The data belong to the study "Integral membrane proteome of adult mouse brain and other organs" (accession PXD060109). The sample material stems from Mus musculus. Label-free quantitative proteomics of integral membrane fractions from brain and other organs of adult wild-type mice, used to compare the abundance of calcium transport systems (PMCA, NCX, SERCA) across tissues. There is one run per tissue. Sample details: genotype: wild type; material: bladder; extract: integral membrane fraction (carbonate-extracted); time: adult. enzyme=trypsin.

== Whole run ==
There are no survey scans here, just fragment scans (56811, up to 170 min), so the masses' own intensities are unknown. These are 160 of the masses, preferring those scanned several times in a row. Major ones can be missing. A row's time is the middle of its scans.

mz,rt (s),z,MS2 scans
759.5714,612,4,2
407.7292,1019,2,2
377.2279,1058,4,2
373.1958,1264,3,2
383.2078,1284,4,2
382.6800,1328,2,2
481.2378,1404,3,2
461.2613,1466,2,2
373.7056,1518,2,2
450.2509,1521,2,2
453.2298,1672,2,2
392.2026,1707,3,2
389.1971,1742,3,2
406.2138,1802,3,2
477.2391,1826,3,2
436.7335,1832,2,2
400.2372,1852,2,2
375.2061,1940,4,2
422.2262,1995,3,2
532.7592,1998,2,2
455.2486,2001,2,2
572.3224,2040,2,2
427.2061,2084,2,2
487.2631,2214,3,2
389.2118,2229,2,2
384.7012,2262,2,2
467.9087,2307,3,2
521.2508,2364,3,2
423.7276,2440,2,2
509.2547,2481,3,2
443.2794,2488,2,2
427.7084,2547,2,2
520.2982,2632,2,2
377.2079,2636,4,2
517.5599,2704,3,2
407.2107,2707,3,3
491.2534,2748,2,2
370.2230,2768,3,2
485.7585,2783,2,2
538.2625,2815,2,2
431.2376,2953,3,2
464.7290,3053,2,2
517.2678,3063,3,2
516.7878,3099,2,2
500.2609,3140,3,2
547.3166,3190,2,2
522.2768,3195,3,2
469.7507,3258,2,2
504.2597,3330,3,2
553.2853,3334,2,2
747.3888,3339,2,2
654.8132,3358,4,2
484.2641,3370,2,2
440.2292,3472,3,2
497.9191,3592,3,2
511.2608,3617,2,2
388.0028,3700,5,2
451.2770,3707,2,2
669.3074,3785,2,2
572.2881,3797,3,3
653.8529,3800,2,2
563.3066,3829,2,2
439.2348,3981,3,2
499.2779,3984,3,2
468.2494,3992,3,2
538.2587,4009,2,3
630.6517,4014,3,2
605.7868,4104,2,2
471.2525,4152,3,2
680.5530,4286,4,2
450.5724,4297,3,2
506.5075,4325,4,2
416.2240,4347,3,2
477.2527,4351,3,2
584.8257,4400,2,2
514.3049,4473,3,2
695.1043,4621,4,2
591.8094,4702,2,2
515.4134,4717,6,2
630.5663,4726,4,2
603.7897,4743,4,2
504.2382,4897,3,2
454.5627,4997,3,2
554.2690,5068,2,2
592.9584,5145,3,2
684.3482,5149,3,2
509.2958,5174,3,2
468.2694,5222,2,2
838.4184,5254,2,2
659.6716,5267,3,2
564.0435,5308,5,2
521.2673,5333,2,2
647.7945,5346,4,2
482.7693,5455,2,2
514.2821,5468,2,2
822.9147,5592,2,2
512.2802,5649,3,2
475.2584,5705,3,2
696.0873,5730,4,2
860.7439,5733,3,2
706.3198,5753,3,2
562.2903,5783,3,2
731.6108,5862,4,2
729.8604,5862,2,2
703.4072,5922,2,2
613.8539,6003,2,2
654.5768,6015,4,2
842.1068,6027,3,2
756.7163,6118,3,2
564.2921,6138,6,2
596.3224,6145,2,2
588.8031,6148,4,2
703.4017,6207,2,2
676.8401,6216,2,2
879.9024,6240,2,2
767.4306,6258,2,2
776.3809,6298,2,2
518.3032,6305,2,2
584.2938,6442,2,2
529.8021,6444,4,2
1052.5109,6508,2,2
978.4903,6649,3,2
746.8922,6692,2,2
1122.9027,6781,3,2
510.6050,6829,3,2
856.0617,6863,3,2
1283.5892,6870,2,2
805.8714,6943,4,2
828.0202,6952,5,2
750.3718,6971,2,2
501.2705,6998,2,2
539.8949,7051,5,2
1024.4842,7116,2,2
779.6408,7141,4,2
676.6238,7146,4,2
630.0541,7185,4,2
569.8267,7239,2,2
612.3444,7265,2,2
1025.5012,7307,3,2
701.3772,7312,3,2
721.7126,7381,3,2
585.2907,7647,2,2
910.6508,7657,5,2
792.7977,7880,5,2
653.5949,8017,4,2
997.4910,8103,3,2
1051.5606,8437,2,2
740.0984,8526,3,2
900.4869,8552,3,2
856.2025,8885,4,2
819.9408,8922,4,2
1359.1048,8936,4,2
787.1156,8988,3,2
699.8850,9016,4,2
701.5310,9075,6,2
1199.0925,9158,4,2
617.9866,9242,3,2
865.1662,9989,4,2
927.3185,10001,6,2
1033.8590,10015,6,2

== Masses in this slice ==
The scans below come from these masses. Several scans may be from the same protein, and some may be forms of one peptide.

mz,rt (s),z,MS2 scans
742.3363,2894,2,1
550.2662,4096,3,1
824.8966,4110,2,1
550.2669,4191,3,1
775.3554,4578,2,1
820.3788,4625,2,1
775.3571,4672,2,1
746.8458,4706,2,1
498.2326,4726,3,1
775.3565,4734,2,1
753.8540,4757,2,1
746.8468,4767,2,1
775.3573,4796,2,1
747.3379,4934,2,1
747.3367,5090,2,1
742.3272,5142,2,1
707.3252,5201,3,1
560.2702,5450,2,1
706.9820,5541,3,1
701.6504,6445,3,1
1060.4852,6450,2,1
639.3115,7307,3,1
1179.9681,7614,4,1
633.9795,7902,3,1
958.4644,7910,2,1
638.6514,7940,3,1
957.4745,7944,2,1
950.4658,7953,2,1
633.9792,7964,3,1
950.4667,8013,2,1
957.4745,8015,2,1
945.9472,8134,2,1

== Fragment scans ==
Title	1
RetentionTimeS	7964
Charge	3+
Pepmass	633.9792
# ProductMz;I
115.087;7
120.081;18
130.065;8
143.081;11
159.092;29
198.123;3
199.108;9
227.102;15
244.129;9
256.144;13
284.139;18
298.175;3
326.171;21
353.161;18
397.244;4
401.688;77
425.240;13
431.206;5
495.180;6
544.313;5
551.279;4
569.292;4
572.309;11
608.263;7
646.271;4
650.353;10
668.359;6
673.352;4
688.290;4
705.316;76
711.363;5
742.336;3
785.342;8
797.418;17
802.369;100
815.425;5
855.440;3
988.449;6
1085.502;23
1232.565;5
Identified fragments: y(3) at 495.180, y(4) at 608.263, y(5) at 705.316, y(5)++ at 353.161, y(6) at 802.369, y(6)++ at 401.688, y(7) at 988.449, y(8) at 1085.502, y(9) at 1232.565, b(2) at 143.081, b(3) at 244.129, b(6) at 569.292, b(7) at 668.359, b(8) at 815.425, y(5)-NH3 at 688.290, y(6)-NH3 at 785.342, b(6)-H2O at 551.279, b(7)-H2O at 650.353, b(8)-H2O at 797.418, a(2) at 115.087, internal TP at 199.108, internal PE at 227.102, internal PW-CO at 256.144, internal PW at 284.139, internal PEV at 326.171, internal PEVV at 425.240, internal FPW at 431.206, internal PEVVF at 572.309, imm F at 120.081, imm W at 159.092
Sequence: AATPEVVFPWPPLC[+57.0215]C[+57.0215]R [99%]
Protein: Uroplakin-1a (Upk1a, Q9D132)

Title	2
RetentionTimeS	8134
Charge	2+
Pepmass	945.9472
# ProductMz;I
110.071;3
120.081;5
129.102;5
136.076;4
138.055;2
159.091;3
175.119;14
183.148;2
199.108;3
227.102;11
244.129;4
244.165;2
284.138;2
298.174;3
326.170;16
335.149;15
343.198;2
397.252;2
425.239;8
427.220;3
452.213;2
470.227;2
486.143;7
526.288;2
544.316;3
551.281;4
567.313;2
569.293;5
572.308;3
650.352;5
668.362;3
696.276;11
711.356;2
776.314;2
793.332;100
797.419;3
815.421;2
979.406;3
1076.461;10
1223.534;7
Relative to scan 1, the neutral mass is about 9.04 Da lighter. Recurring here: that scan's b(3), b(6), b(7) and b(8). Shifted by that mass: scan 1's y(3) to 486.143, y(5) to 696.276, y(6) to 793.332, y(7) to 979.406, y(8) to 1076.461.
Identified fragments: y(1) at 175.119, y(2) at 335.149, y(3) at 486.143, y(5) at 696.276, y(6) at 793.332, y(7) at 979.406, y(8) at 1076.461, y(9) at 1223.534, b(3) at 244.129, b(5) at 470.227, b(6) at 569.293, b(7) at 668.362, b(8) at 815.421, b(5)-H2O at 452.213, b(6)-H2O at 551.281, b(7)-H2O at 650.352, b(8)-H2O at 797.419, internal TP at 199.108, internal PE at 227.102, internal PW at 284.138, internal PEV at 326.170, internal PEVV at 425.239, internal TPEV at 427.220, internal PEVVF at 572.308, imm F at 120.081, imm W at 159.091
Sequence: AATPEVVFPWPPLC[+47.9847]C[+57.0215]R [90%]
Protein: Uroplakin-1a (Upk1a, Q9D132)

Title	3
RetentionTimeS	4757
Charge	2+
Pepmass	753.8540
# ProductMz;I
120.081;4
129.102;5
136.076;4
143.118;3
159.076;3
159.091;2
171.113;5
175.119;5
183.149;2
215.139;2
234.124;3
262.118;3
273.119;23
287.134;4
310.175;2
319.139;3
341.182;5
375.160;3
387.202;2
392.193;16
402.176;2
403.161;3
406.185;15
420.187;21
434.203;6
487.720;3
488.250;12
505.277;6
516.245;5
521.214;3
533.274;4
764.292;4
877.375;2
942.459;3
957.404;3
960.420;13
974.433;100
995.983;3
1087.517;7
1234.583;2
Identified fragments: y(1) at 175.119, y(3) at 406.185, y(4) at 521.214, y(6) at 764.292, y(7) at 877.375, y(8) at 974.433, y(8)++ at 487.720, y(9) at 1087.517, y(10) at 1234.583, b(2) at 159.076, b(3) at 273.119, b(4) at 420.187, b(5) at 533.274, y(8)-NH3 at 957.404, b(4)-H2O at 402.176, b(4)-NH3 at 403.161, b(5)-NH3 at 516.245, a(4) at 392.193, a(5) at 505.277, internal NF-CO at 234.124, internal NF at 262.118, internal GNF at 319.139, imm F at 120.081
Sequence: TGNFIPINEDGC[+71.0371]R [75%]
Protein: Uroplakin-1a (Upk1a, Q9D132), if the peptide is right

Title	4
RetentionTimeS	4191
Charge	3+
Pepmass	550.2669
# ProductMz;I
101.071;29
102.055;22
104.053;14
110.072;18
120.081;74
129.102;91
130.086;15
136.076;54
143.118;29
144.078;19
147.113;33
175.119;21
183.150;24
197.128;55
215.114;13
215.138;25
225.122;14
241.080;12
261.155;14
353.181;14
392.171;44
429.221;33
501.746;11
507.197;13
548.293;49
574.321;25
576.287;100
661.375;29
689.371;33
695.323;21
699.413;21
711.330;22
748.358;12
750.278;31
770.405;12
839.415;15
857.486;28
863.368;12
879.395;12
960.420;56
Identified fragments: y(1) at 175.119, y(3) at 392.171, y(4) at 507.197, y(6) at 750.278, y(7) at 863.368, y(8) at 960.420, b(4) at 429.221, b(4)++ at 215.114, b(5) at 576.287, b(6) at 689.371, a(5) at 548.293, a(6) at 661.375, imm E at 102.055, imm F at 120.081
Sequence: RTGNFIPINEDGC[+57.0215]R [99%]
Protein: Uroplakin-1a (Upk1a, Q9D132)

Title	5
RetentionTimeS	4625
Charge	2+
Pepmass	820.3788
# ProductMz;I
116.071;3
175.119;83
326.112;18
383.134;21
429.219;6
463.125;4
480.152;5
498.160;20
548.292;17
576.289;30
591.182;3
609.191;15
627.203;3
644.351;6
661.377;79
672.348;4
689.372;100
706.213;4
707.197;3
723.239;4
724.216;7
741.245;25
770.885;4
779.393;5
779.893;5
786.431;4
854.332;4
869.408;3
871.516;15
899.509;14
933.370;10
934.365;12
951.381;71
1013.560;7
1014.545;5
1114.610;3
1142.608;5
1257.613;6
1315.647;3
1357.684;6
Compared with scan 4, this peptide measures about 9.04 Da lighter. The peaks in common include that scan's b(4), b(5), b(6) and y(1). Moved by the same mass: scan 4's y(3) to 383.134, y(4) to 498.160, y(6) to 741.245, y(7) to 854.332, y(8) to 951.381.
Identified fragments: y(1) at 175.119, y(2) at 326.112, y(3) at 383.134, y(4) at 498.160, y(5) at 627.203, y(6) at 741.245, y(7) at 854.332, y(8) at 951.381, b(4) at 429.219, b(5) at 576.289, b(6) at 689.372, b(7) at 786.431, b(8) at 899.509, b(9) at 1013.560, b(11) at 1257.613, y(4)-H2O at 480.152, y(5)-H2O at 609.191, y(6)-H2O at 723.239, y(6)-NH3 at 724.216, y(8)-H2O at 933.370, y(8)-NH3 at 934.365, b(6)-NH3 at 672.348, a(5) at 548.292, a(6) at 661.377, a(8) at 871.516
Sequence: RTGNFIPINEDGC[+47.9847]R [90%]
Protein: Uroplakin-1a (Upk1a, Q9D132)

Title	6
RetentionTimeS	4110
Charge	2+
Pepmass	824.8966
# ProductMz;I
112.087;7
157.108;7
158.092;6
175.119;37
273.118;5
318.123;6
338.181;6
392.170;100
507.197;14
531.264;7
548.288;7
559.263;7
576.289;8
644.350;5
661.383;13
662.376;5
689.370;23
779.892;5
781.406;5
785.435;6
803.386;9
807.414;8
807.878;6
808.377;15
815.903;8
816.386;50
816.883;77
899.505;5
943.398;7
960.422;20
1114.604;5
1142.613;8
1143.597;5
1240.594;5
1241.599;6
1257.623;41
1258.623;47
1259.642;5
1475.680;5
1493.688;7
The same neutral mass as scan 4, at another charge. Recurring here: that scan's b(5), b(6), y(1), y(3), y(4) and y(8).
Identified fragments: y(1) at 175.119, y(3) at 392.170, y(4) at 507.197, y(8) at 960.422, b(5) at 576.289, b(6) at 689.370, b(8) at 899.505, b(11) at 1257.623, y(1)-H2O at 157.108, y(1)-NH3 at 158.092, y(2)-NH3 at 318.123, y(8)-NH3 at 943.398, b(5)-NH3 at 559.263, b(11)-NH3 at 1240.594, precursor-NH3++ at 816.386, internal TGN at 273.118, imm R-NH3 at 112.087, precursor-NH3++ iso1 at 816.883, b(11)-NH3 iso1 at 1241.599, b(11) iso1 at 1258.623
Sequence: RTGNFIPINEDGC[+57.0215]R [90%]
Protein: Uroplakin-1a (Upk1a, Q9D132)

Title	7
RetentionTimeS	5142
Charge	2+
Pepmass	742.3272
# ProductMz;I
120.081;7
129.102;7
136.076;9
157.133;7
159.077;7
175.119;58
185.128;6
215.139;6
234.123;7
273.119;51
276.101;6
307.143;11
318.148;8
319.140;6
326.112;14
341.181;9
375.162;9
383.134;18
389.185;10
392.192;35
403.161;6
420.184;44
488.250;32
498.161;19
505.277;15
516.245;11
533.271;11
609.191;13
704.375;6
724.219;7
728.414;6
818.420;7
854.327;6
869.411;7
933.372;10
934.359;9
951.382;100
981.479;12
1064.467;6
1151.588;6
Relative to scan 5, this peptide measures about 156.10 Da lighter. Shared peaks include scan 5's y(1), y(2), y(3), y(4), y(7) and y(8). Moved by the same mass: that scan's b(4) to 273.119 (b(3) here), b(5) to 420.184 (b(4) here), b(6) to 533.271 (b(5) here).
Identified fragments: y(1) at 175.119, y(2) at 326.112, y(3) at 383.134, y(4) at 498.161, y(7) at 854.327, y(8) at 951.382, y(9) at 1064.467, b(2) at 159.077, b(3) at 273.119, b(4) at 420.184, b(5) at 533.271, y(5)-H2O at 609.191, y(6)-NH3 at 724.219, y(8)-H2O at 933.372, y(8)-NH3 at 934.359, b(4)-NH3 at 403.161, b(5)-NH3 at 516.245, a(4) at 392.192, a(5) at 505.277, internal GNF at 319.140, imm F at 120.081
Sequence: TGNFIPINEDGC[+47.9847]R [90%]
Protein: Uroplakin-1a (Upk1a, Q9D132)

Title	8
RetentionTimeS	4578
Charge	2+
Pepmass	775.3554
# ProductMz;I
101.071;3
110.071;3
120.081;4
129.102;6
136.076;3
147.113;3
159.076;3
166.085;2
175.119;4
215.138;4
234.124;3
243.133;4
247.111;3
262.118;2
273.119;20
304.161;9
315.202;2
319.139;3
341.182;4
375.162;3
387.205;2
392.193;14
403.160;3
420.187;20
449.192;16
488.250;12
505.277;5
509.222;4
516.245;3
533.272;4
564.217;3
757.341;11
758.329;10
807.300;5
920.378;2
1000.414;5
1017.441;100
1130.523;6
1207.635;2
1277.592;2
Identified fragments: y(1) at 175.119, y(4) at 564.217, y(6) at 807.300, y(7) at 920.378, y(8) at 1017.441, y(8)++ at 509.222, y(9) at 1130.523, y(10) at 1277.592, b(2) at 159.076, b(3) at 273.119, b(4) at 420.187, b(5) at 533.272, y(8)-NH3 at 1000.414, b(4)-NH3 at 403.160, b(5)-NH3 at 516.245, a(4) at 392.193, a(5) at 505.277, internal NF-CO at 234.124, internal NF at 262.118, internal GNF at 319.139, imm F at 120.081
Sequence: TGNFIPINED[+57.0215]GC[+57.0215]R [25%]
Protein: Uroplakin-1a (Upk1a, Q9D132), if the peptide is right

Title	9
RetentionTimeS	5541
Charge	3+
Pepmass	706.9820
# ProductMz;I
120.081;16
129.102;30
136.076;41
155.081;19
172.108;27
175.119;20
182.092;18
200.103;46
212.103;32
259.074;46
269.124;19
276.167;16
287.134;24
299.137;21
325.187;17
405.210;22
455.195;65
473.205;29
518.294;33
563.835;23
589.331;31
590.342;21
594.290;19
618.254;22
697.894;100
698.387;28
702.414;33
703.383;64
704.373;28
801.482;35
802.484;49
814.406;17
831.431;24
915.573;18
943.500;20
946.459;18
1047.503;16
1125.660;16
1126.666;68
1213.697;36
Identified fragments: y(1) at 175.119, y(2) at 276.167, y(4) at 518.294, y(7) at 831.431, y(8) at 946.459, y(9) at 1047.503, b(2) at 259.074, b(4) at 473.205, y(7)-NH3 at 814.406, b(4)-H2O at 455.195, b(5)-H2O at 618.254, imm Y at 136.076
Sequence: [-17.0265]-QM[+15.9949]LTYYSADTDQGQELTR [99%]
Protein: Uroplakin-1a (Upk1a, Q9D132)

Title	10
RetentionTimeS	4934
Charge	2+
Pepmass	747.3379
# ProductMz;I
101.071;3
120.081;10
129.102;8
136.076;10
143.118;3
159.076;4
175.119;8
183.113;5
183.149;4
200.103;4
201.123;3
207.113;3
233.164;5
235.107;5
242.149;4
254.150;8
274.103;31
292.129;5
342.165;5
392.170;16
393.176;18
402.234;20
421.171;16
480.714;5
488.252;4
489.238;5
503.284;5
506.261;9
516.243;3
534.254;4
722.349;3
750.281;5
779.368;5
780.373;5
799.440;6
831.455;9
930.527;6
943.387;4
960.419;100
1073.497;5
Relative to scan 6, the neutral mass is about 155.12 Da lighter. The peaks in common include that scan's y(1), y(3) and y(8). Moved by the same mass: scan 6's b(5) to 421.171 (b(4) here), b(6) to 534.254 (b(5) here).
Identified fragments: y(1) at 175.119, y(3) at 392.170, y(6) at 750.281, y(8) at 960.419, y(8)++ at 480.714, y(9) at 1073.497, b(2) at 159.076, b(3) at 274.103, b(4) at 421.171, b(5) at 534.254, y(8)-NH3 at 943.387, b(5)-H2O at 516.243, a(4) at 393.176, a(5) at 506.261, imm F at 120.081
Sequence: TGN[+0.9840]FIPINEDGC[+57.0215]R [99%]
Protein: Uroplakin-1a (Upk1a, Q9D132)

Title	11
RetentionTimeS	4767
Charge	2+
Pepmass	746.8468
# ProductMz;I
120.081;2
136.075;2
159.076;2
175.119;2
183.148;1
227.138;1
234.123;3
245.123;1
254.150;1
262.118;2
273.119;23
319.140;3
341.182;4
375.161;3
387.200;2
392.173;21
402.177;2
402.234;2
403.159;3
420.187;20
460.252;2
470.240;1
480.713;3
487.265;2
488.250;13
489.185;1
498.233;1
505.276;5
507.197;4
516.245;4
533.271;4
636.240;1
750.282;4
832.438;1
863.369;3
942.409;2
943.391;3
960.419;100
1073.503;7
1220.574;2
Against scan 10, this peptide measures about 0.98 Da lighter. Shared peaks include that scan's b(2), y(1), y(3), y(6), y(8), y(8)++ and y(9). Shifted by that mass: that scan's b(3) to 273.119, b(4) to 420.187, b(5) to 533.271.
Identified fragments: y(1) at 175.119, y(3) at 392.173, y(4) at 507.197, y(5) at 636.240, y(6) at 750.282, y(7) at 863.369, y(8) at 960.419, y(8)++ at 480.713, y(9) at 1073.503, y(10) at 1220.574, b(2) at 159.076, b(3) at 273.119, b(4) at 420.187, b(5) at 533.271, y(4)-H2O at 489.185, y(8)-H2O at 942.409, y(8)-NH3 at 943.391, b(4)-H2O at 402.177, b(4)-NH3 at 403.159, b(5)-NH3 at 516.245, a(3) at 245.123, a(5) at 505.276, internal NF-CO at 234.123, internal NF at 262.118, internal GNF at 319.140, imm F at 120.081
Sequence: TGNFIPINEDGC[+57.0215]R [99%]
Protein: Uroplakin-1a (Upk1a, Q9D132)

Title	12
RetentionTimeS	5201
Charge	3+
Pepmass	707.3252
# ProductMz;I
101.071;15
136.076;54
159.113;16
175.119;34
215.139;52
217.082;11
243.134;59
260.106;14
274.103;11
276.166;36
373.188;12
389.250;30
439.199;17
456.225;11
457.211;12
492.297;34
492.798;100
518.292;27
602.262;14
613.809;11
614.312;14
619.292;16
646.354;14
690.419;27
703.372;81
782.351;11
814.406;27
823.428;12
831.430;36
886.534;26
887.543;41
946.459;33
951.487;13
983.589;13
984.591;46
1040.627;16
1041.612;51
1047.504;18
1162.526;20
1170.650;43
Compared with scan 9, the neutral mass is about 1.03 Da heavier. The peaks in common include scan 9's y(1), y(2), y(4), y(7), y(8) and y(9). Moved by the same mass: scan 9's b(2) to 260.106.
Identified fragments: y(1) at 175.119, y(2) at 276.166, y(3) at 389.250, y(4) at 518.292, y(5) at 646.354, y(6) at 703.372, y(7) at 831.430, y(8) at 946.459, y(9) at 1047.504, y(10) at 1162.526, b(2) at 260.106, b(3) at 373.188, y(7)-NH3 at 814.406, b(4)-H2O at 456.225, b(4)-NH3 at 457.211, b(5)-H2O at 619.292, b(6)-H2O at 782.351, a(1) at 101.071, internal LT at 215.139, internal DT at 217.082, internal EL at 243.134, internal SAD at 274.103, imm Y at 136.076
Sequence: QMLTYYSADTDQGQELTR [99%]
Protein: Uroplakin-1a (Upk1a, Q9D132)

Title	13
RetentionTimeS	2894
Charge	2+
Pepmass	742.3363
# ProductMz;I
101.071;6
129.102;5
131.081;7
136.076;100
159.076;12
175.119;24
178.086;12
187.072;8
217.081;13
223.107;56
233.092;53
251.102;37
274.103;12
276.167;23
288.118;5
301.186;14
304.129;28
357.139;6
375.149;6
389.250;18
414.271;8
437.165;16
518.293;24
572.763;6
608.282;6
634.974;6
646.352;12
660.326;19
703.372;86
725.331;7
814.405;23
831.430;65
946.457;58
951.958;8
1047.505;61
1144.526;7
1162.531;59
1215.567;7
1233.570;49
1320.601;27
Against scan 12, this peptide measures about 636.30 Da lighter. Shared peaks include that scan's y(3), y(4), y(5), y(6), y(7), y(8), y(9) and y(10).
Identified fragments: y(1) at 175.119, y(2) at 276.167, y(3) at 389.250, y(4) at 518.293, y(5) at 646.352, y(6) at 703.372, y(7) at 831.430, y(8) at 946.457, y(9) at 1047.505, y(10) at 1162.531, y(11) at 1233.570, y(12) at 1320.601, b(2) at 251.102, b(4) at 437.165, y(7)-NH3 at 814.405, y(10)-H2O at 1144.526, y(10)-H2O++ at 572.763, y(11)-H2O at 1215.567, y(11)-H2O++ at 608.282, b(2)-H2O at 233.092, b(3)-H2O at 304.129, a(2) at 223.107, internal SA-CO at 131.081, internal SA at 159.076, internal AD at 187.072, internal DT at 217.081, internal SAD at 274.103, internal ADT at 288.118, internal SADT at 375.149, imm Q at 101.071, imm Y at 136.076
Sequence: YSADTDQGQELTR [99%]
Protein: Uroplakin-1a (Upk1a, Q9D132)

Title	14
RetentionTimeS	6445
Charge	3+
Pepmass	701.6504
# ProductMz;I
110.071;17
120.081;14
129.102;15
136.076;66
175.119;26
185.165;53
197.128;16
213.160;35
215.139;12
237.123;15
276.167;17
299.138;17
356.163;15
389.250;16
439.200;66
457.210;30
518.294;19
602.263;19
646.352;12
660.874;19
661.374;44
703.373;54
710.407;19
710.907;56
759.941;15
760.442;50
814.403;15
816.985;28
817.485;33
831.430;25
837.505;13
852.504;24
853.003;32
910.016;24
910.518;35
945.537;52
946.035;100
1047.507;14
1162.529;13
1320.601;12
Relative to scan 9, the neutral mass is about 15.99 Da lighter. The peaks in common include that scan's y(1), y(2), y(4), y(7) and y(9). Moved by the same mass: scan 9's b(4) to 457.210.
Identified fragments: y(1) at 175.119, y(2) at 276.167, y(3) at 389.250, y(4) at 518.294, y(5) at 646.352, y(6) at 703.373, y(7) at 831.430, y(9) at 1047.507, y(10) at 1162.529, y(12) at 1320.601, b(3) at 356.163, b(4) at 457.210, y(7)-NH3 at 814.403, b(4)-H2O at 439.200, b(5)-H2O at 602.263, imm Y at 136.076
Sequence: [-17.0265]-QMLTYYSADTDQGQELTR [99%]
Protein: Uroplakin-1a (Upk1a, Q9D132)

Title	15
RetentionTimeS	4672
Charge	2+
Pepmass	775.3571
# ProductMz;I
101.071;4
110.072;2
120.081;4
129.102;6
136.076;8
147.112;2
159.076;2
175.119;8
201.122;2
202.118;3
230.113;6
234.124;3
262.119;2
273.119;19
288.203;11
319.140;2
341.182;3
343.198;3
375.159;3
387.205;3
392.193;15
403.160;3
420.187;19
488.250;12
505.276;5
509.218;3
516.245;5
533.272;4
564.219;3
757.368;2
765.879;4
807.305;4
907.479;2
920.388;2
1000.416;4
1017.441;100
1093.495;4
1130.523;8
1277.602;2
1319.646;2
Against scan 11, the neutral mass is about 57.02 Da heavier. Recurring here: that scan's b(2), b(3), b(4), b(5) and y(1). Moved by the same mass: that scan's y(4) to 564.219, y(6) to 807.305, y(7) to 920.388, y(8) to 1017.441, y(9) to 1130.523.
Identified fragments: y(1) at 175.119, y(4) at 564.219, y(6) at 807.305, y(7) at 920.388, y(8) at 1017.441, y(9) at 1130.523, y(10) at 1277.602, b(2) at 159.076, b(3) at 273.119, b(4) at 420.187, b(5) at 533.272, y(8)-NH3 at 1000.416, b(4)-NH3 at 403.160, b(5)-NH3 at 516.245, a(4) at 392.193, a(5) at 505.276, internal NF-CO at 234.124, internal NF at 262.119, internal GNF at 319.140, imm F at 120.081
Sequence: TGNFIPINED[+57.0215]GC[+57.0215]R [70%]
Protein: Uroplakin-1a (Upk1a, Q9D132), if the peptide is right

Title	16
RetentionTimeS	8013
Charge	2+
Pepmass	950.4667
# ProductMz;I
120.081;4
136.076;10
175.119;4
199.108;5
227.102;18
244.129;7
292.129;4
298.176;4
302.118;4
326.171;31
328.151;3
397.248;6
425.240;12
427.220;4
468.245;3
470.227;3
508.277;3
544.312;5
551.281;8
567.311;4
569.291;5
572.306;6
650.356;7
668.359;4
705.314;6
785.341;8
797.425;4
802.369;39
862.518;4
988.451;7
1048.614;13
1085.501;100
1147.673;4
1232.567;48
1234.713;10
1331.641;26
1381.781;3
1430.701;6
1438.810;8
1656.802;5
The same neutral mass as scan 1, in a different charge state. Shared peaks include that scan's b(3), b(6), b(7), y(5), y(6), y(7), y(8) and y(9).
Identified fragments: y(1) at 175.119, y(5) at 705.314, y(6) at 802.369, y(7) at 988.451, y(8) at 1085.501, y(9) at 1232.567, y(10) at 1331.641, y(11) at 1430.701, y(13) at 1656.802, b(3) at 244.129, b(5) at 470.227, b(6) at 569.291, b(7) at 668.359, y(6)-NH3 at 785.341, b(6)-H2O at 551.281, b(7)-H2O at 650.356, b(8)-H2O at 797.425, internal TP at 199.108, internal PE at 227.102, internal PEV at 326.171, internal TPE at 328.151, internal PEVV at 425.240, internal TPEV at 427.220, internal PEVVF at 572.306, imm F at 120.081
Sequence: AATPEVVFPWPPLC[+57.0215]C[+57.0215]R [99%]
Protein: Uroplakin-1a (Upk1a, Q9D132)
Likely also present: GLYQGFSVSVQGIIIYR/2 at m/z 950.52, with y(7) at 862.518, y(9) at 1048.614, y(11) at 1234.713, y(12) at 1381.781, y(13) at 1438.810

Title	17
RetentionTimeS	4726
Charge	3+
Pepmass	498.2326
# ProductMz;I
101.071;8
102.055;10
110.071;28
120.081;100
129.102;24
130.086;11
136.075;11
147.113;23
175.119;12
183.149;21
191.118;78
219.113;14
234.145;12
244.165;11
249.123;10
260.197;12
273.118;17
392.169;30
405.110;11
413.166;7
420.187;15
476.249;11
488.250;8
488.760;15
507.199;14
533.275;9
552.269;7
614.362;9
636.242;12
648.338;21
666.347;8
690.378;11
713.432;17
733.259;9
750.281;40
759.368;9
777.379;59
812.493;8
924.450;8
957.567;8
The same neutral mass as scan 11, in a different charge state. Shared peaks include scan 11's b(3), b(4), b(5), y(1), y(3), y(4), y(5) and y(6).
Identified fragments: y(1) at 175.119, y(3) at 392.169, y(4) at 507.199, y(5) at 636.242, y(6) at 750.281, b(3) at 273.118, b(4) at 420.187, b(5) at 533.275, y(6)-NH3 at 733.259, imm E at 102.055, imm F at 120.081
Sequence: TGNFIPINEDGC[+57.0215]R [99%]
Protein: Uroplakin-1a (Upk1a, Q9D132)

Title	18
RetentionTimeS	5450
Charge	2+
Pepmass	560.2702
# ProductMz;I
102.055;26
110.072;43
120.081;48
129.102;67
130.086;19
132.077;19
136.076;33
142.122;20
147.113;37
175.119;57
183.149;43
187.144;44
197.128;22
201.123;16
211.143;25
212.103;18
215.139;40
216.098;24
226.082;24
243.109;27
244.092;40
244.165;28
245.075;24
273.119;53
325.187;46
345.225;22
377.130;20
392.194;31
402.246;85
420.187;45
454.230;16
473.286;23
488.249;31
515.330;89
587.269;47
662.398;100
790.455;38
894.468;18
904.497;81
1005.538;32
Against scan 17, this peptide measures about 373.15 Da lighter. Recurring here: scan 17's b(3) and b(4). Shifted by that mass: scan 17's y(6) to 377.130 (y(3) here).
Identified fragments: y(3) at 377.130, y(5) at 587.269, b(3) at 273.119, b(4) at 420.187, y(2)-H2O at 245.075, a(4) at 392.194, imm E at 102.055, imm F at 120.081
Sequence: TGNFIPINED [80%]
Protein: Uroplakin-1a (Upk1a, Q9D132), if the peptide is right

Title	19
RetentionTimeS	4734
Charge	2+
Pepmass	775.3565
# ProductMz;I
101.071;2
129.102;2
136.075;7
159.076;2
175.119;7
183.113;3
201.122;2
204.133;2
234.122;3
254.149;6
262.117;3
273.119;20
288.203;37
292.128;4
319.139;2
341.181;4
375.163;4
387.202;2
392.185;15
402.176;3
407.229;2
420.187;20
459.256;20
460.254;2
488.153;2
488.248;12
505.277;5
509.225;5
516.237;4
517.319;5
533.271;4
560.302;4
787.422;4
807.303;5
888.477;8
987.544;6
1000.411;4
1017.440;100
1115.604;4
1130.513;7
Identified fragments: y(1) at 175.119, y(6) at 807.303, y(8) at 1017.440, y(8)++ at 509.225, y(9) at 1130.513, b(2) at 159.076, b(3) at 273.119, b(4) at 420.187, b(5) at 533.271, y(8)-NH3 at 1000.411, b(4)-H2O at 402.176, a(5) at 505.277, internal NF-CO at 234.122, internal NF at 262.117, internal GNF at 319.139
Sequence: TGNFIPINED[+57.0215]GC[+57.0215]R [40%]; or TGNFIPINE[+57.0215]DGC[+57.0215]R [35%]
Too few site-determining ions to place the modification firmly.
Protein: Uroplakin-1a (Upk1a, Q9D132), if the peptide is right

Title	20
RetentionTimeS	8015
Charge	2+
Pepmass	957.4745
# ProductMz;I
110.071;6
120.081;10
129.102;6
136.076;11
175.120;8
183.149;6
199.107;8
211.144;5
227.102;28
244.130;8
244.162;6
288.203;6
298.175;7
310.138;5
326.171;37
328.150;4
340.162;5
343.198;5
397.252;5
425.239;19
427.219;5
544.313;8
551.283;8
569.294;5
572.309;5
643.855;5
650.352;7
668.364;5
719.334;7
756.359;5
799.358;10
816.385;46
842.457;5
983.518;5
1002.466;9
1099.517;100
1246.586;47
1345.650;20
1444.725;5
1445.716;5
Compared with scan 16, this peptide measures about 14.02 Da heavier. The peaks in common include scan 16's b(3), b(6), b(7) and y(1). Moved by the same mass: scan 16's y(5) to 719.334, y(6) to 816.385, y(7) to 1002.466, y(8) to 1099.517, y(9) to 1246.586.
Identified fragments: y(1) at 175.120, y(5) at 719.334, y(6) at 816.385, y(7) at 1002.466, y(8) at 1099.517, y(9) at 1246.586, y(10) at 1345.650, y(11) at 1444.725, b(3) at 244.130, b(6) at 569.294, b(7) at 668.364, y(6)-NH3 at 799.358, b(6)-H2O at 551.283, b(7)-H2O at 650.352, internal PL-CO at 183.149, internal TP at 199.107, internal PL at 211.144, internal PE at 227.102, internal TPE-H2O at 310.138, internal PEV at 326.171, internal TPE at 328.150, internal PEVV at 425.239, internal TPEV at 427.219, internal PEVVF at 572.309, imm F at 120.081, y(11) iso1 at 1445.716
Sequence: AATPEVVFPWPPLC[+71.0371]C[+57.0215]R [70%]
Protein: Uroplakin-1a (Upk1a, Q9D132), if the peptide is right

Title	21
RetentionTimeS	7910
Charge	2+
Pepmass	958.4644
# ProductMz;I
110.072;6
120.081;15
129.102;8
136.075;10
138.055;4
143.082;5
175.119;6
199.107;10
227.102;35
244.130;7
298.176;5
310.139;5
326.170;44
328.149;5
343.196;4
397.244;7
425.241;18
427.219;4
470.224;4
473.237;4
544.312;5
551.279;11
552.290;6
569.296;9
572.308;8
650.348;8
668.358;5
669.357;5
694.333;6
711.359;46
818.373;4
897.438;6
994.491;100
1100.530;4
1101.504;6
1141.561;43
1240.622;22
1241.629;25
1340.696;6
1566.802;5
Identified fragments: y(1) at 175.119, y(6) at 818.373, y(8) at 1101.504, b(2) at 143.082, b(3) at 244.130, b(5) at 470.224, b(6) at 569.296, b(7) at 668.358, b(6)-H2O at 551.279, b(7)-H2O at 650.348, imm F at 120.081
Sequence: AATPEVVFPWPP[+15.9949]LC[+57.0215]C[+57.0215]R [20%]; or AATPEVVFPWP[+15.9949]PLC[+57.0215]C[+57.0215]R [20%]
Too few site-determining ions to place the modification firmly.
Protein: Uroplakin-1a (Upk1a, Q9D132), if the peptide is right

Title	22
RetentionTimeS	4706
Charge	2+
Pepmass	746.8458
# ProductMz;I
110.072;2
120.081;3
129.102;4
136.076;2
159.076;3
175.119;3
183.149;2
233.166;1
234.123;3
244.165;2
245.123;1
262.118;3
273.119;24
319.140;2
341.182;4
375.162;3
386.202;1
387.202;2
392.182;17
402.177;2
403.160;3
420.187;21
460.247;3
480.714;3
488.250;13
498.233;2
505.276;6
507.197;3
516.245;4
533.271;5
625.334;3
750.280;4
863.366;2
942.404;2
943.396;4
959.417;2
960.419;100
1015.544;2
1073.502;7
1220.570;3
Same neutral mass as scan 17, at another charge and at about the same time. The peaks in common include scan 17's b(3), b(4), b(5), y(1), y(4) and y(6).
Identified fragments: y(1) at 175.119, y(4) at 507.197, y(6) at 750.280, y(7) at 863.366, y(8) at 960.419, y(8)++ at 480.714, y(9) at 1073.502, y(10) at 1220.570, b(2) at 159.076, b(3) at 273.119, b(4) at 420.187, b(5) at 533.271, y(8)-H2O at 942.404, y(8)-NH3 at 943.396, b(4)-H2O at 402.177, b(4)-NH3 at 403.160, b(5)-NH3 at 516.245, a(3) at 245.123, a(5) at 505.276, internal NF-CO at 234.123, internal NF at 262.118, internal GNF at 319.140, imm F at 120.081
Sequence: TGNFIPINEDGC[+57.0215]R [99%]
Protein: Uroplakin-1a (Upk1a, Q9D132)

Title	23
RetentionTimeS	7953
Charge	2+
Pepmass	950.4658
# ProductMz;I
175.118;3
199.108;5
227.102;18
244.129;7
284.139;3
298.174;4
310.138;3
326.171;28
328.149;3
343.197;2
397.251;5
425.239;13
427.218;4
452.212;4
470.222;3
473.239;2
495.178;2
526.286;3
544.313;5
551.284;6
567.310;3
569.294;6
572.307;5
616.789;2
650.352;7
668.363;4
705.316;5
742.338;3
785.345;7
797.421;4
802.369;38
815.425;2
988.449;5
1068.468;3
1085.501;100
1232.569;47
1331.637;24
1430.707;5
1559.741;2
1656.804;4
The same neutral mass as scan 1, at another charge and at about the same time. The peaks in common include scan 1's b(7), b(8), y(3), y(5), y(6), y(7), y(8) and y(9).
Identified fragments: y(1) at 175.118, y(3) at 495.178, y(5) at 705.316, y(6) at 802.369, y(7) at 988.449, y(8) at 1085.501, y(9) at 1232.569, y(9)++ at 616.789, y(10) at 1331.637, y(11) at 1430.707, y(12) at 1559.741, y(13) at 1656.804, b(3) at 244.129, b(5) at 470.222, b(6) at 569.294, b(7) at 668.363, b(8) at 815.425, y(6)-NH3 at 785.345, y(8)-NH3 at 1068.468, b(5)-H2O at 452.212, b(6)-H2O at 551.284, b(7)-H2O at 650.352, b(8)-H2O at 797.421, internal TP at 199.108, internal PE at 227.102, internal PW at 284.139, internal TPE-H2O at 310.138, internal PEV at 326.171, internal TPE at 328.149, internal PEVV at 425.239, internal TPEV at 427.218, internal PEVVF at 572.307
Sequence: AATPEVVFPWPPLC[+57.0215]C[+57.0215]R [99%]
Protein: Uroplakin-1a (Upk1a, Q9D132)

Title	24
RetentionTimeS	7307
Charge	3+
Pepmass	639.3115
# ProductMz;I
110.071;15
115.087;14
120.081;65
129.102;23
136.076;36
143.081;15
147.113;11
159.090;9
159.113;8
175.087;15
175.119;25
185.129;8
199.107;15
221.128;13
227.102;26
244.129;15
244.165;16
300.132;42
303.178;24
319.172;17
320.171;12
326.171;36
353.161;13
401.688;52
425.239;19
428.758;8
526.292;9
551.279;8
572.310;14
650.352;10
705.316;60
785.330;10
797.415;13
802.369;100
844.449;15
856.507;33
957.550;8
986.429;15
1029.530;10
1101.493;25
Identified fragments: y(1) at 175.119, y(5) at 705.316, y(5)++ at 353.161, y(6) at 802.369, y(6)++ at 401.688, y(8) at 1101.493, b(2) at 143.081, b(3) at 244.129, b(6)-H2O at 551.279, b(7)-H2O at 650.352, b(8)-H2O at 797.415, a(2) at 115.087, internal TP at 199.107, internal PE at 227.102, internal PW[+15.9949] at 300.132, internal PEV at 326.171, internal PEVV at 425.239, internal PEVVF at 572.310, imm F at 120.081, imm W at 159.090
Sequence: AATPEVVFPW[+15.9949]PPLC[+57.0215]C[+57.0215]R [20%]; or AATPEVVFP[+15.9949]WPPLC[+57.0215]C[+57.0215]R [20%]
Too few site-determining ions to place the modification firmly.
Protein: Uroplakin-1a (Upk1a, Q9D132), if the peptide is right

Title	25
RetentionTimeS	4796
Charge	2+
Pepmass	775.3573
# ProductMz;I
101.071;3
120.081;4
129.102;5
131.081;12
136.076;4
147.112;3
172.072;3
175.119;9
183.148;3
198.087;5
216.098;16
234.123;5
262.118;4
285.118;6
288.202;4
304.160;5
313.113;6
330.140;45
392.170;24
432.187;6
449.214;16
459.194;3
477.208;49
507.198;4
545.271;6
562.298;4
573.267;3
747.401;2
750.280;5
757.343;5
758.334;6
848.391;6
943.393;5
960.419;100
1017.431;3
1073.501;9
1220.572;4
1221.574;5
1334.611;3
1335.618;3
Compared with scan 11, the neutral mass is about 57.02 Da heavier. Shared peaks include scan 11's y(1), y(3), y(4), y(6), y(8), y(9) and y(10). Moved by the same mass: that scan's b(2) to 216.098, b(3) to 330.140, b(4) to 477.208.
Identified fragments: y(1) at 175.119, y(3) at 392.170, y(4) at 507.198, y(6) at 750.280, y(7)++ at 432.187, y(8) at 960.419, y(9) at 1073.501, y(10) at 1220.572, y(11) at 1334.611, b(2) at 216.098, b(3) at 330.140, b(4) at 477.208, y(8)-NH3 at 943.393, b(2)-H2O at 198.087, b(3)-NH3 at 313.113, b(4)-H2O at 459.194, b(5)-NH3 at 573.267, a(1) at 131.081, a(4) at 449.214, internal GN at 172.072, internal NF-CO at 234.123, internal NF at 262.118, imm F at 120.081, y(10) iso1 at 1221.574, y(11) iso1 at 1335.618
Sequence: [+57.0215]-TGNFIPINEDGC[+57.0215]R [70%]
Protein: Uroplakin-1a (Upk1a, Q9D132), if the peptide is right

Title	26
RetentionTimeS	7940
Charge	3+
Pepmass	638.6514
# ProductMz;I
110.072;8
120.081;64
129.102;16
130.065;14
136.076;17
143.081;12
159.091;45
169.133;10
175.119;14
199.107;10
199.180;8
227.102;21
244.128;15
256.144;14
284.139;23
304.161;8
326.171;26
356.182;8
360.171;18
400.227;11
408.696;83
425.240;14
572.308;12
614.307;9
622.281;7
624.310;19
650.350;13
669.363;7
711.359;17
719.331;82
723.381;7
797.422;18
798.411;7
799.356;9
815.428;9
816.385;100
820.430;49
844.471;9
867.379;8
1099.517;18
Identified fragments: y(1) at 175.119, y(4) at 622.281, y(5) at 719.331, y(5)++ at 360.171, y(6) at 816.385, y(6)++ at 408.696, y(8) at 1099.517, b(2) at 143.081, b(3) at 244.128, b(8) at 815.428, y(6)-NH3 at 799.356, b(7)-H2O at 650.350, b(8)-H2O at 797.422, internal TP at 199.107, internal PE at 227.102, internal PW-CO at 256.144, internal PW at 284.139, internal PEV at 326.171, internal PEVV at 425.240, internal PEVVF at 572.308, internal PEVVFP at 669.363, imm F at 120.081, imm W at 159.091
Sequence: AATPEVVFPWPPLC[+71.0371]C[+57.0215]R [40%]
Protein: Uroplakin-1a (Upk1a, Q9D132), if the peptide is right

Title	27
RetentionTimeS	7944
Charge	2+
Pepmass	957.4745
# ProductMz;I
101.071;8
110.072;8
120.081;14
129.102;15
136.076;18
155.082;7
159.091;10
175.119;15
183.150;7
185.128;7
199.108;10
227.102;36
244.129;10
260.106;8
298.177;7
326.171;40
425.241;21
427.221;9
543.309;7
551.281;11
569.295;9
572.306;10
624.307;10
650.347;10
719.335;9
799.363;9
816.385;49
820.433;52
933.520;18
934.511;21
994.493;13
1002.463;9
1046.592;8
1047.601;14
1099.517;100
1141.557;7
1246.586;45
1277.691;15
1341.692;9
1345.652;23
Relative to scan 16, the neutral mass is about 14.02 Da heavier. The peaks in common include scan 16's b(3), b(6) and y(1). Shifted by that mass: that scan's y(5) to 719.335, y(6) to 816.385, y(7) to 1002.463, y(8) to 1099.517, y(9) to 1246.586.
Identified fragments: y(1) at 175.119, y(5) at 719.335, y(6) at 816.385, y(7) at 1002.463, y(8) at 1099.517, y(9) at 1246.586, y(10) at 1345.652, b(3) at 244.129, b(6) at 569.295, y(6)-NH3 at 799.363, b(6)-H2O at 551.281, b(7)-H2O at 650.347, internal TP at 199.108, internal PE at 227.102, internal PEV at 326.171, internal PEVV at 425.241, internal TPEV at 427.221, internal PEVVF at 572.306, imm F at 120.081, imm W at 159.091
Sequence: AATPEVVFPWPPLC[+71.0371]C[+57.0215]R [70%]
Protein: Uroplakin-1a (Upk1a, Q9D132), if the peptide is right

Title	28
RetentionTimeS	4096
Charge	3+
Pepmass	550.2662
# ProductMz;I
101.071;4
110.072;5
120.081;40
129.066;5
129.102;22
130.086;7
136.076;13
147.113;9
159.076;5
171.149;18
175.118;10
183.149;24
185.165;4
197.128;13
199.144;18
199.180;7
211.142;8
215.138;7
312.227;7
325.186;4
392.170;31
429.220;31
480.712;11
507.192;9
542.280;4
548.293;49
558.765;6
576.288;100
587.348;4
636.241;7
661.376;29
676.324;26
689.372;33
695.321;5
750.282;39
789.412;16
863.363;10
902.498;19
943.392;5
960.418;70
Same neutral mass as scan 6, at another charge and at about the same time. The peaks in common include scan 6's b(5), b(6), y(1), y(3), y(4) and y(8).
Identified fragments: y(1) at 175.118, y(3) at 392.170, y(4) at 507.192, y(5) at 636.241, y(6) at 750.282, y(7) at 863.363, y(8) at 960.418, y(8)++ at 480.712, b(4) at 429.220, b(5) at 576.288, b(6) at 689.372, y(8)-NH3 at 943.392, a(5) at 548.293, a(6) at 661.376, internal TG at 159.076, internal IP-CO at 183.149, internal IP at 211.142, internal PIN at 325.186, imm F at 120.081
Sequence: RTGNFIPINEDGC[+57.0215]R [99%]
Protein: Uroplakin-1a (Upk1a, Q9D132)

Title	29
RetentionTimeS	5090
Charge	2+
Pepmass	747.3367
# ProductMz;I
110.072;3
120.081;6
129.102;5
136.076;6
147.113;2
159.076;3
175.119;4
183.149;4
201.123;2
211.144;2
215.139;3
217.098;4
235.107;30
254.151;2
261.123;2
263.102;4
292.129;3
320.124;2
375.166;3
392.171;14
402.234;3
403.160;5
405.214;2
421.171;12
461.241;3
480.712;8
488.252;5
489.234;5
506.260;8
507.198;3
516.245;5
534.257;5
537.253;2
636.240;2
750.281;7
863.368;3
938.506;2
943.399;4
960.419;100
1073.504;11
Same precursor as scan 10, but 3 min later. Recurring here: that scan's b(4), b(5), y(1), y(3), y(6), y(8), y(8)++ and y(9).
Identified fragments: y(1) at 175.119, y(3) at 392.171, y(4) at 507.198, y(5) at 636.240, y(6) at 750.281, y(7) at 863.368, y(8) at 960.419, y(8)++ at 480.712, y(9) at 1073.504, y(9)++ at 537.253, b(2) at 159.076, b(4) at 421.171, b(5) at 534.257, y(8)-NH3 at 943.399, b(4)-H2O at 403.160, b(5)-H2O at 516.245, a(5) at 506.260, internal IP-CO at 183.149, internal IP at 211.144, internal N[+0.9840]F-CO at 235.107, internal N[+0.9840]F at 263.102, internal GN[+0.9840]F at 320.124, imm F at 120.081
Sequence: TGN[+0.9840]FIPINEDGC[+57.0215]R [98%]
Protein: Uroplakin-1a (Upk1a, Q9D132)

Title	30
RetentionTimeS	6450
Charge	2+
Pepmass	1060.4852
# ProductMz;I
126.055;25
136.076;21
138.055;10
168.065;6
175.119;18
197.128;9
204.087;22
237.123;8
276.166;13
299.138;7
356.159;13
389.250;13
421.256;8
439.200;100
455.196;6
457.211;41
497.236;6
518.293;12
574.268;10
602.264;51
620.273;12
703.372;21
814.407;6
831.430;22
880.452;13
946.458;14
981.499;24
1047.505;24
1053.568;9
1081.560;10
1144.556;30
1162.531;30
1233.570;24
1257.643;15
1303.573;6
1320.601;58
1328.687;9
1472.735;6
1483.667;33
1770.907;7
Same neutral mass as scan 12, at another charge, but 21 min later. Shared peaks include scan 12's y(2), y(3), y(4), y(6), y(7), y(8), y(9) and y(10).
Identified fragments: y(1) at 175.119, y(2) at 276.166, y(3) at 389.250, y(4) at 518.293, y(6) at 703.372, y(7) at 831.430, y(8) at 946.458, y(9) at 1047.505, y(10) at 1162.531, y(11) at 1233.570, y(12) at 1320.601, y(13) at 1483.667, y(7)-NH3 at 814.407, y(12)-NH3 at 1303.573, b(3)-NH3 at 356.159, b(4)-NH3 at 457.211, b(5)-NH3 at 620.273, imm Y at 136.076
Sequence: QMLTYYSADTDQGQELTR [99%]
Protein: Uroplakin-1a (Upk1a, Q9D132)

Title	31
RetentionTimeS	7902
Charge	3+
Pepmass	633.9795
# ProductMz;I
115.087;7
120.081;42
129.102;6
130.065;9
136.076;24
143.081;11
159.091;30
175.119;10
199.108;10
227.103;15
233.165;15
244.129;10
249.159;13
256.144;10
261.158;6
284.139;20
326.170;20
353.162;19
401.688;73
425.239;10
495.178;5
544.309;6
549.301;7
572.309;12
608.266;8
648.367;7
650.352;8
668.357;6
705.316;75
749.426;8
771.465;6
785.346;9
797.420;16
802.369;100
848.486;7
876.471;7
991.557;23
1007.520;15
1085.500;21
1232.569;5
Same neutral mass as scan 23, in a different charge state. Shared peaks include scan 23's b(3), b(7), y(1), y(3), y(5), y(6), y(8) and y(9).
Identified fragments: y(1) at 175.119, y(3) at 495.178, y(4) at 608.266, y(5) at 705.316, y(5)++ at 353.162, y(6) at 802.369, y(6)++ at 401.688, y(8) at 1085.500, y(9) at 1232.569, b(2) at 143.081, b(3) at 244.129, b(7) at 668.357, y(6)-NH3 at 785.346, b(7)-H2O at 650.352, b(8)-H2O at 797.420, a(2) at 115.087, internal TP at 199.108, internal PE at 227.103, internal PW-CO at 256.144, internal PW at 284.139, internal PEV at 326.170, internal PEVV at 425.239, internal PEVVF at 572.309, imm F at 120.081, imm W at 159.091
Sequence: AATPEVVFPWPPLC[+57.0215]C[+57.0215]R [99%]
Protein: Uroplakin-1a (Upk1a, Q9D132)

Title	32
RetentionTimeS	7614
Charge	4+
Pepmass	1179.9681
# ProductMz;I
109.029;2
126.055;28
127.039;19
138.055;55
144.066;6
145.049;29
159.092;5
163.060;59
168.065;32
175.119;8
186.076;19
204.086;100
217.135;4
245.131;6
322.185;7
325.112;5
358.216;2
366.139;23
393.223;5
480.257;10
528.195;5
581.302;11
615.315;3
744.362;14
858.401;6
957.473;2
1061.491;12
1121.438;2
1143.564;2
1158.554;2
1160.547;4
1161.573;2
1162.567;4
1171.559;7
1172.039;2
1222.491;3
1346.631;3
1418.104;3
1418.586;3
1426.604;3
Identified fragments: -
Sequence: no confident match

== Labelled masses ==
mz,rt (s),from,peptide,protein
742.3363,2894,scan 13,YSADTDQGQELTR,Upk1a
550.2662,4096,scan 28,RTGNFIPINEDGC[+57.0215]R,Upk1a
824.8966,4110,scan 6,RTGNFIPINEDGC[+57.0215]R,Upk1a
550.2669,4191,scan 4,RTGNFIPINEDGC[+57.0215]R,Upk1a
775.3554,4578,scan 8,TGNFIPINED[+57.0215]GC[+57.0215]R (only a guess),"Upk1a, if the peptide is right"
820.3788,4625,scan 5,RTGNFIPINEDGC[+47.9847]R,Upk1a
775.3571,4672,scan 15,TGNFIPINED[+57.0215]GC[+57.0215]R (uncertain),"Upk1a, if the peptide is right"
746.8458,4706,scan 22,TGNFIPINEDGC[+57.0215]R,Upk1a
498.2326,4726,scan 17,TGNFIPINEDGC[+57.0215]R,Upk1a
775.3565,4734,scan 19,TGNFIPINED[+57.0215]GC[+57.0215]R (only a guess),"Upk1a, if the peptide is right"
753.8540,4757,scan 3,TGNFIPINEDGC[+71.0371]R (uncertain),"Upk1a, if the peptide is right"
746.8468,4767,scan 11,TGNFIPINEDGC[+57.0215]R,Upk1a
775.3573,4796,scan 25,[+57.0215]-TGNFIPINEDGC[+57.0215]R (uncertain),"Upk1a, if the peptide is right"
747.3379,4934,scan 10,TGN[+0.9840]FIPINEDGC[+57.0215]R,Upk1a
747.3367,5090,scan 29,TGN[+0.9840]FIPINEDGC[+57.0215]R,Upk1a
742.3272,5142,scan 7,TGNFIPINEDGC[+47.9847]R,Upk1a
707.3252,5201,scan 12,QMLTYYSADTDQGQELTR,Upk1a
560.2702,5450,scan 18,TGNFIPINED (uncertain),"Upk1a, if the peptide is right"
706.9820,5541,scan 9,[-17.0265]-QM[+15.9949]LTYYSADTDQGQELTR,Upk1a
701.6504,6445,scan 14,[-17.0265]-QMLTYYSADTDQGQELTR,Upk1a
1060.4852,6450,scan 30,QMLTYYSADTDQGQELTR,Upk1a
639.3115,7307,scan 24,AATPEVVFPW[+15.9949]PPLC[+57.0215]C[+57.0215]R (only a guess),"Upk1a, if the peptide is right"
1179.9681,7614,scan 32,unassigned,-
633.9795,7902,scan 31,AATPEVVFPWPPLC[+57.0215]C[+57.0215]R,Upk1a
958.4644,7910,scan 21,AATPEVVFPWPP[+15.9949]LC[+57.0215]C[+57.0215]R (only a guess),"Upk1a, if the peptide is right"
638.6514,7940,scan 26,AATPEVVFPWPPLC[+71.0371]C[+57.0215]R (only a guess),"Upk1a, if the peptide is right"
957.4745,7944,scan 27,AATPEVVFPWPPLC[+71.0371]C[+57.0215]R (uncertain),"Upk1a, if the peptide is right"
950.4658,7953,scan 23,AATPEVVFPWPPLC[+57.0215]C[+57.0215]R,Upk1a
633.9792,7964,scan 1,AATPEVVFPWPPLC[+57.0215]C[+57.0215]R,Upk1a
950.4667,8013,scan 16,AATPEVVFPWPPLC[+57.0215]C[+57.0215]R,Upk1a
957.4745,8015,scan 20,AATPEVVFPWPPLC[+71.0371]C[+57.0215]R (uncertain),"Upk1a, if the peptide is right"
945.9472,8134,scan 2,AATPEVVFPWPPLC[+47.9847]C[+57.0215]R,Upk1a

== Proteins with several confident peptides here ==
- Scans 1, 2, 4, 5, 6, 7, 9, 10, 11, 12, 13, 14, 16, 17, 22, 23, 28, 29, 30 and 31: 5 peptides of Uroplakin-1a (Upk1a, Q9D132). These scans cover residues 130-147 and 176-205 of its 257 residues. Scans 3, 8, 15, 18, 19, 20, 21, 24, 25, 26 and 27 may belong here too.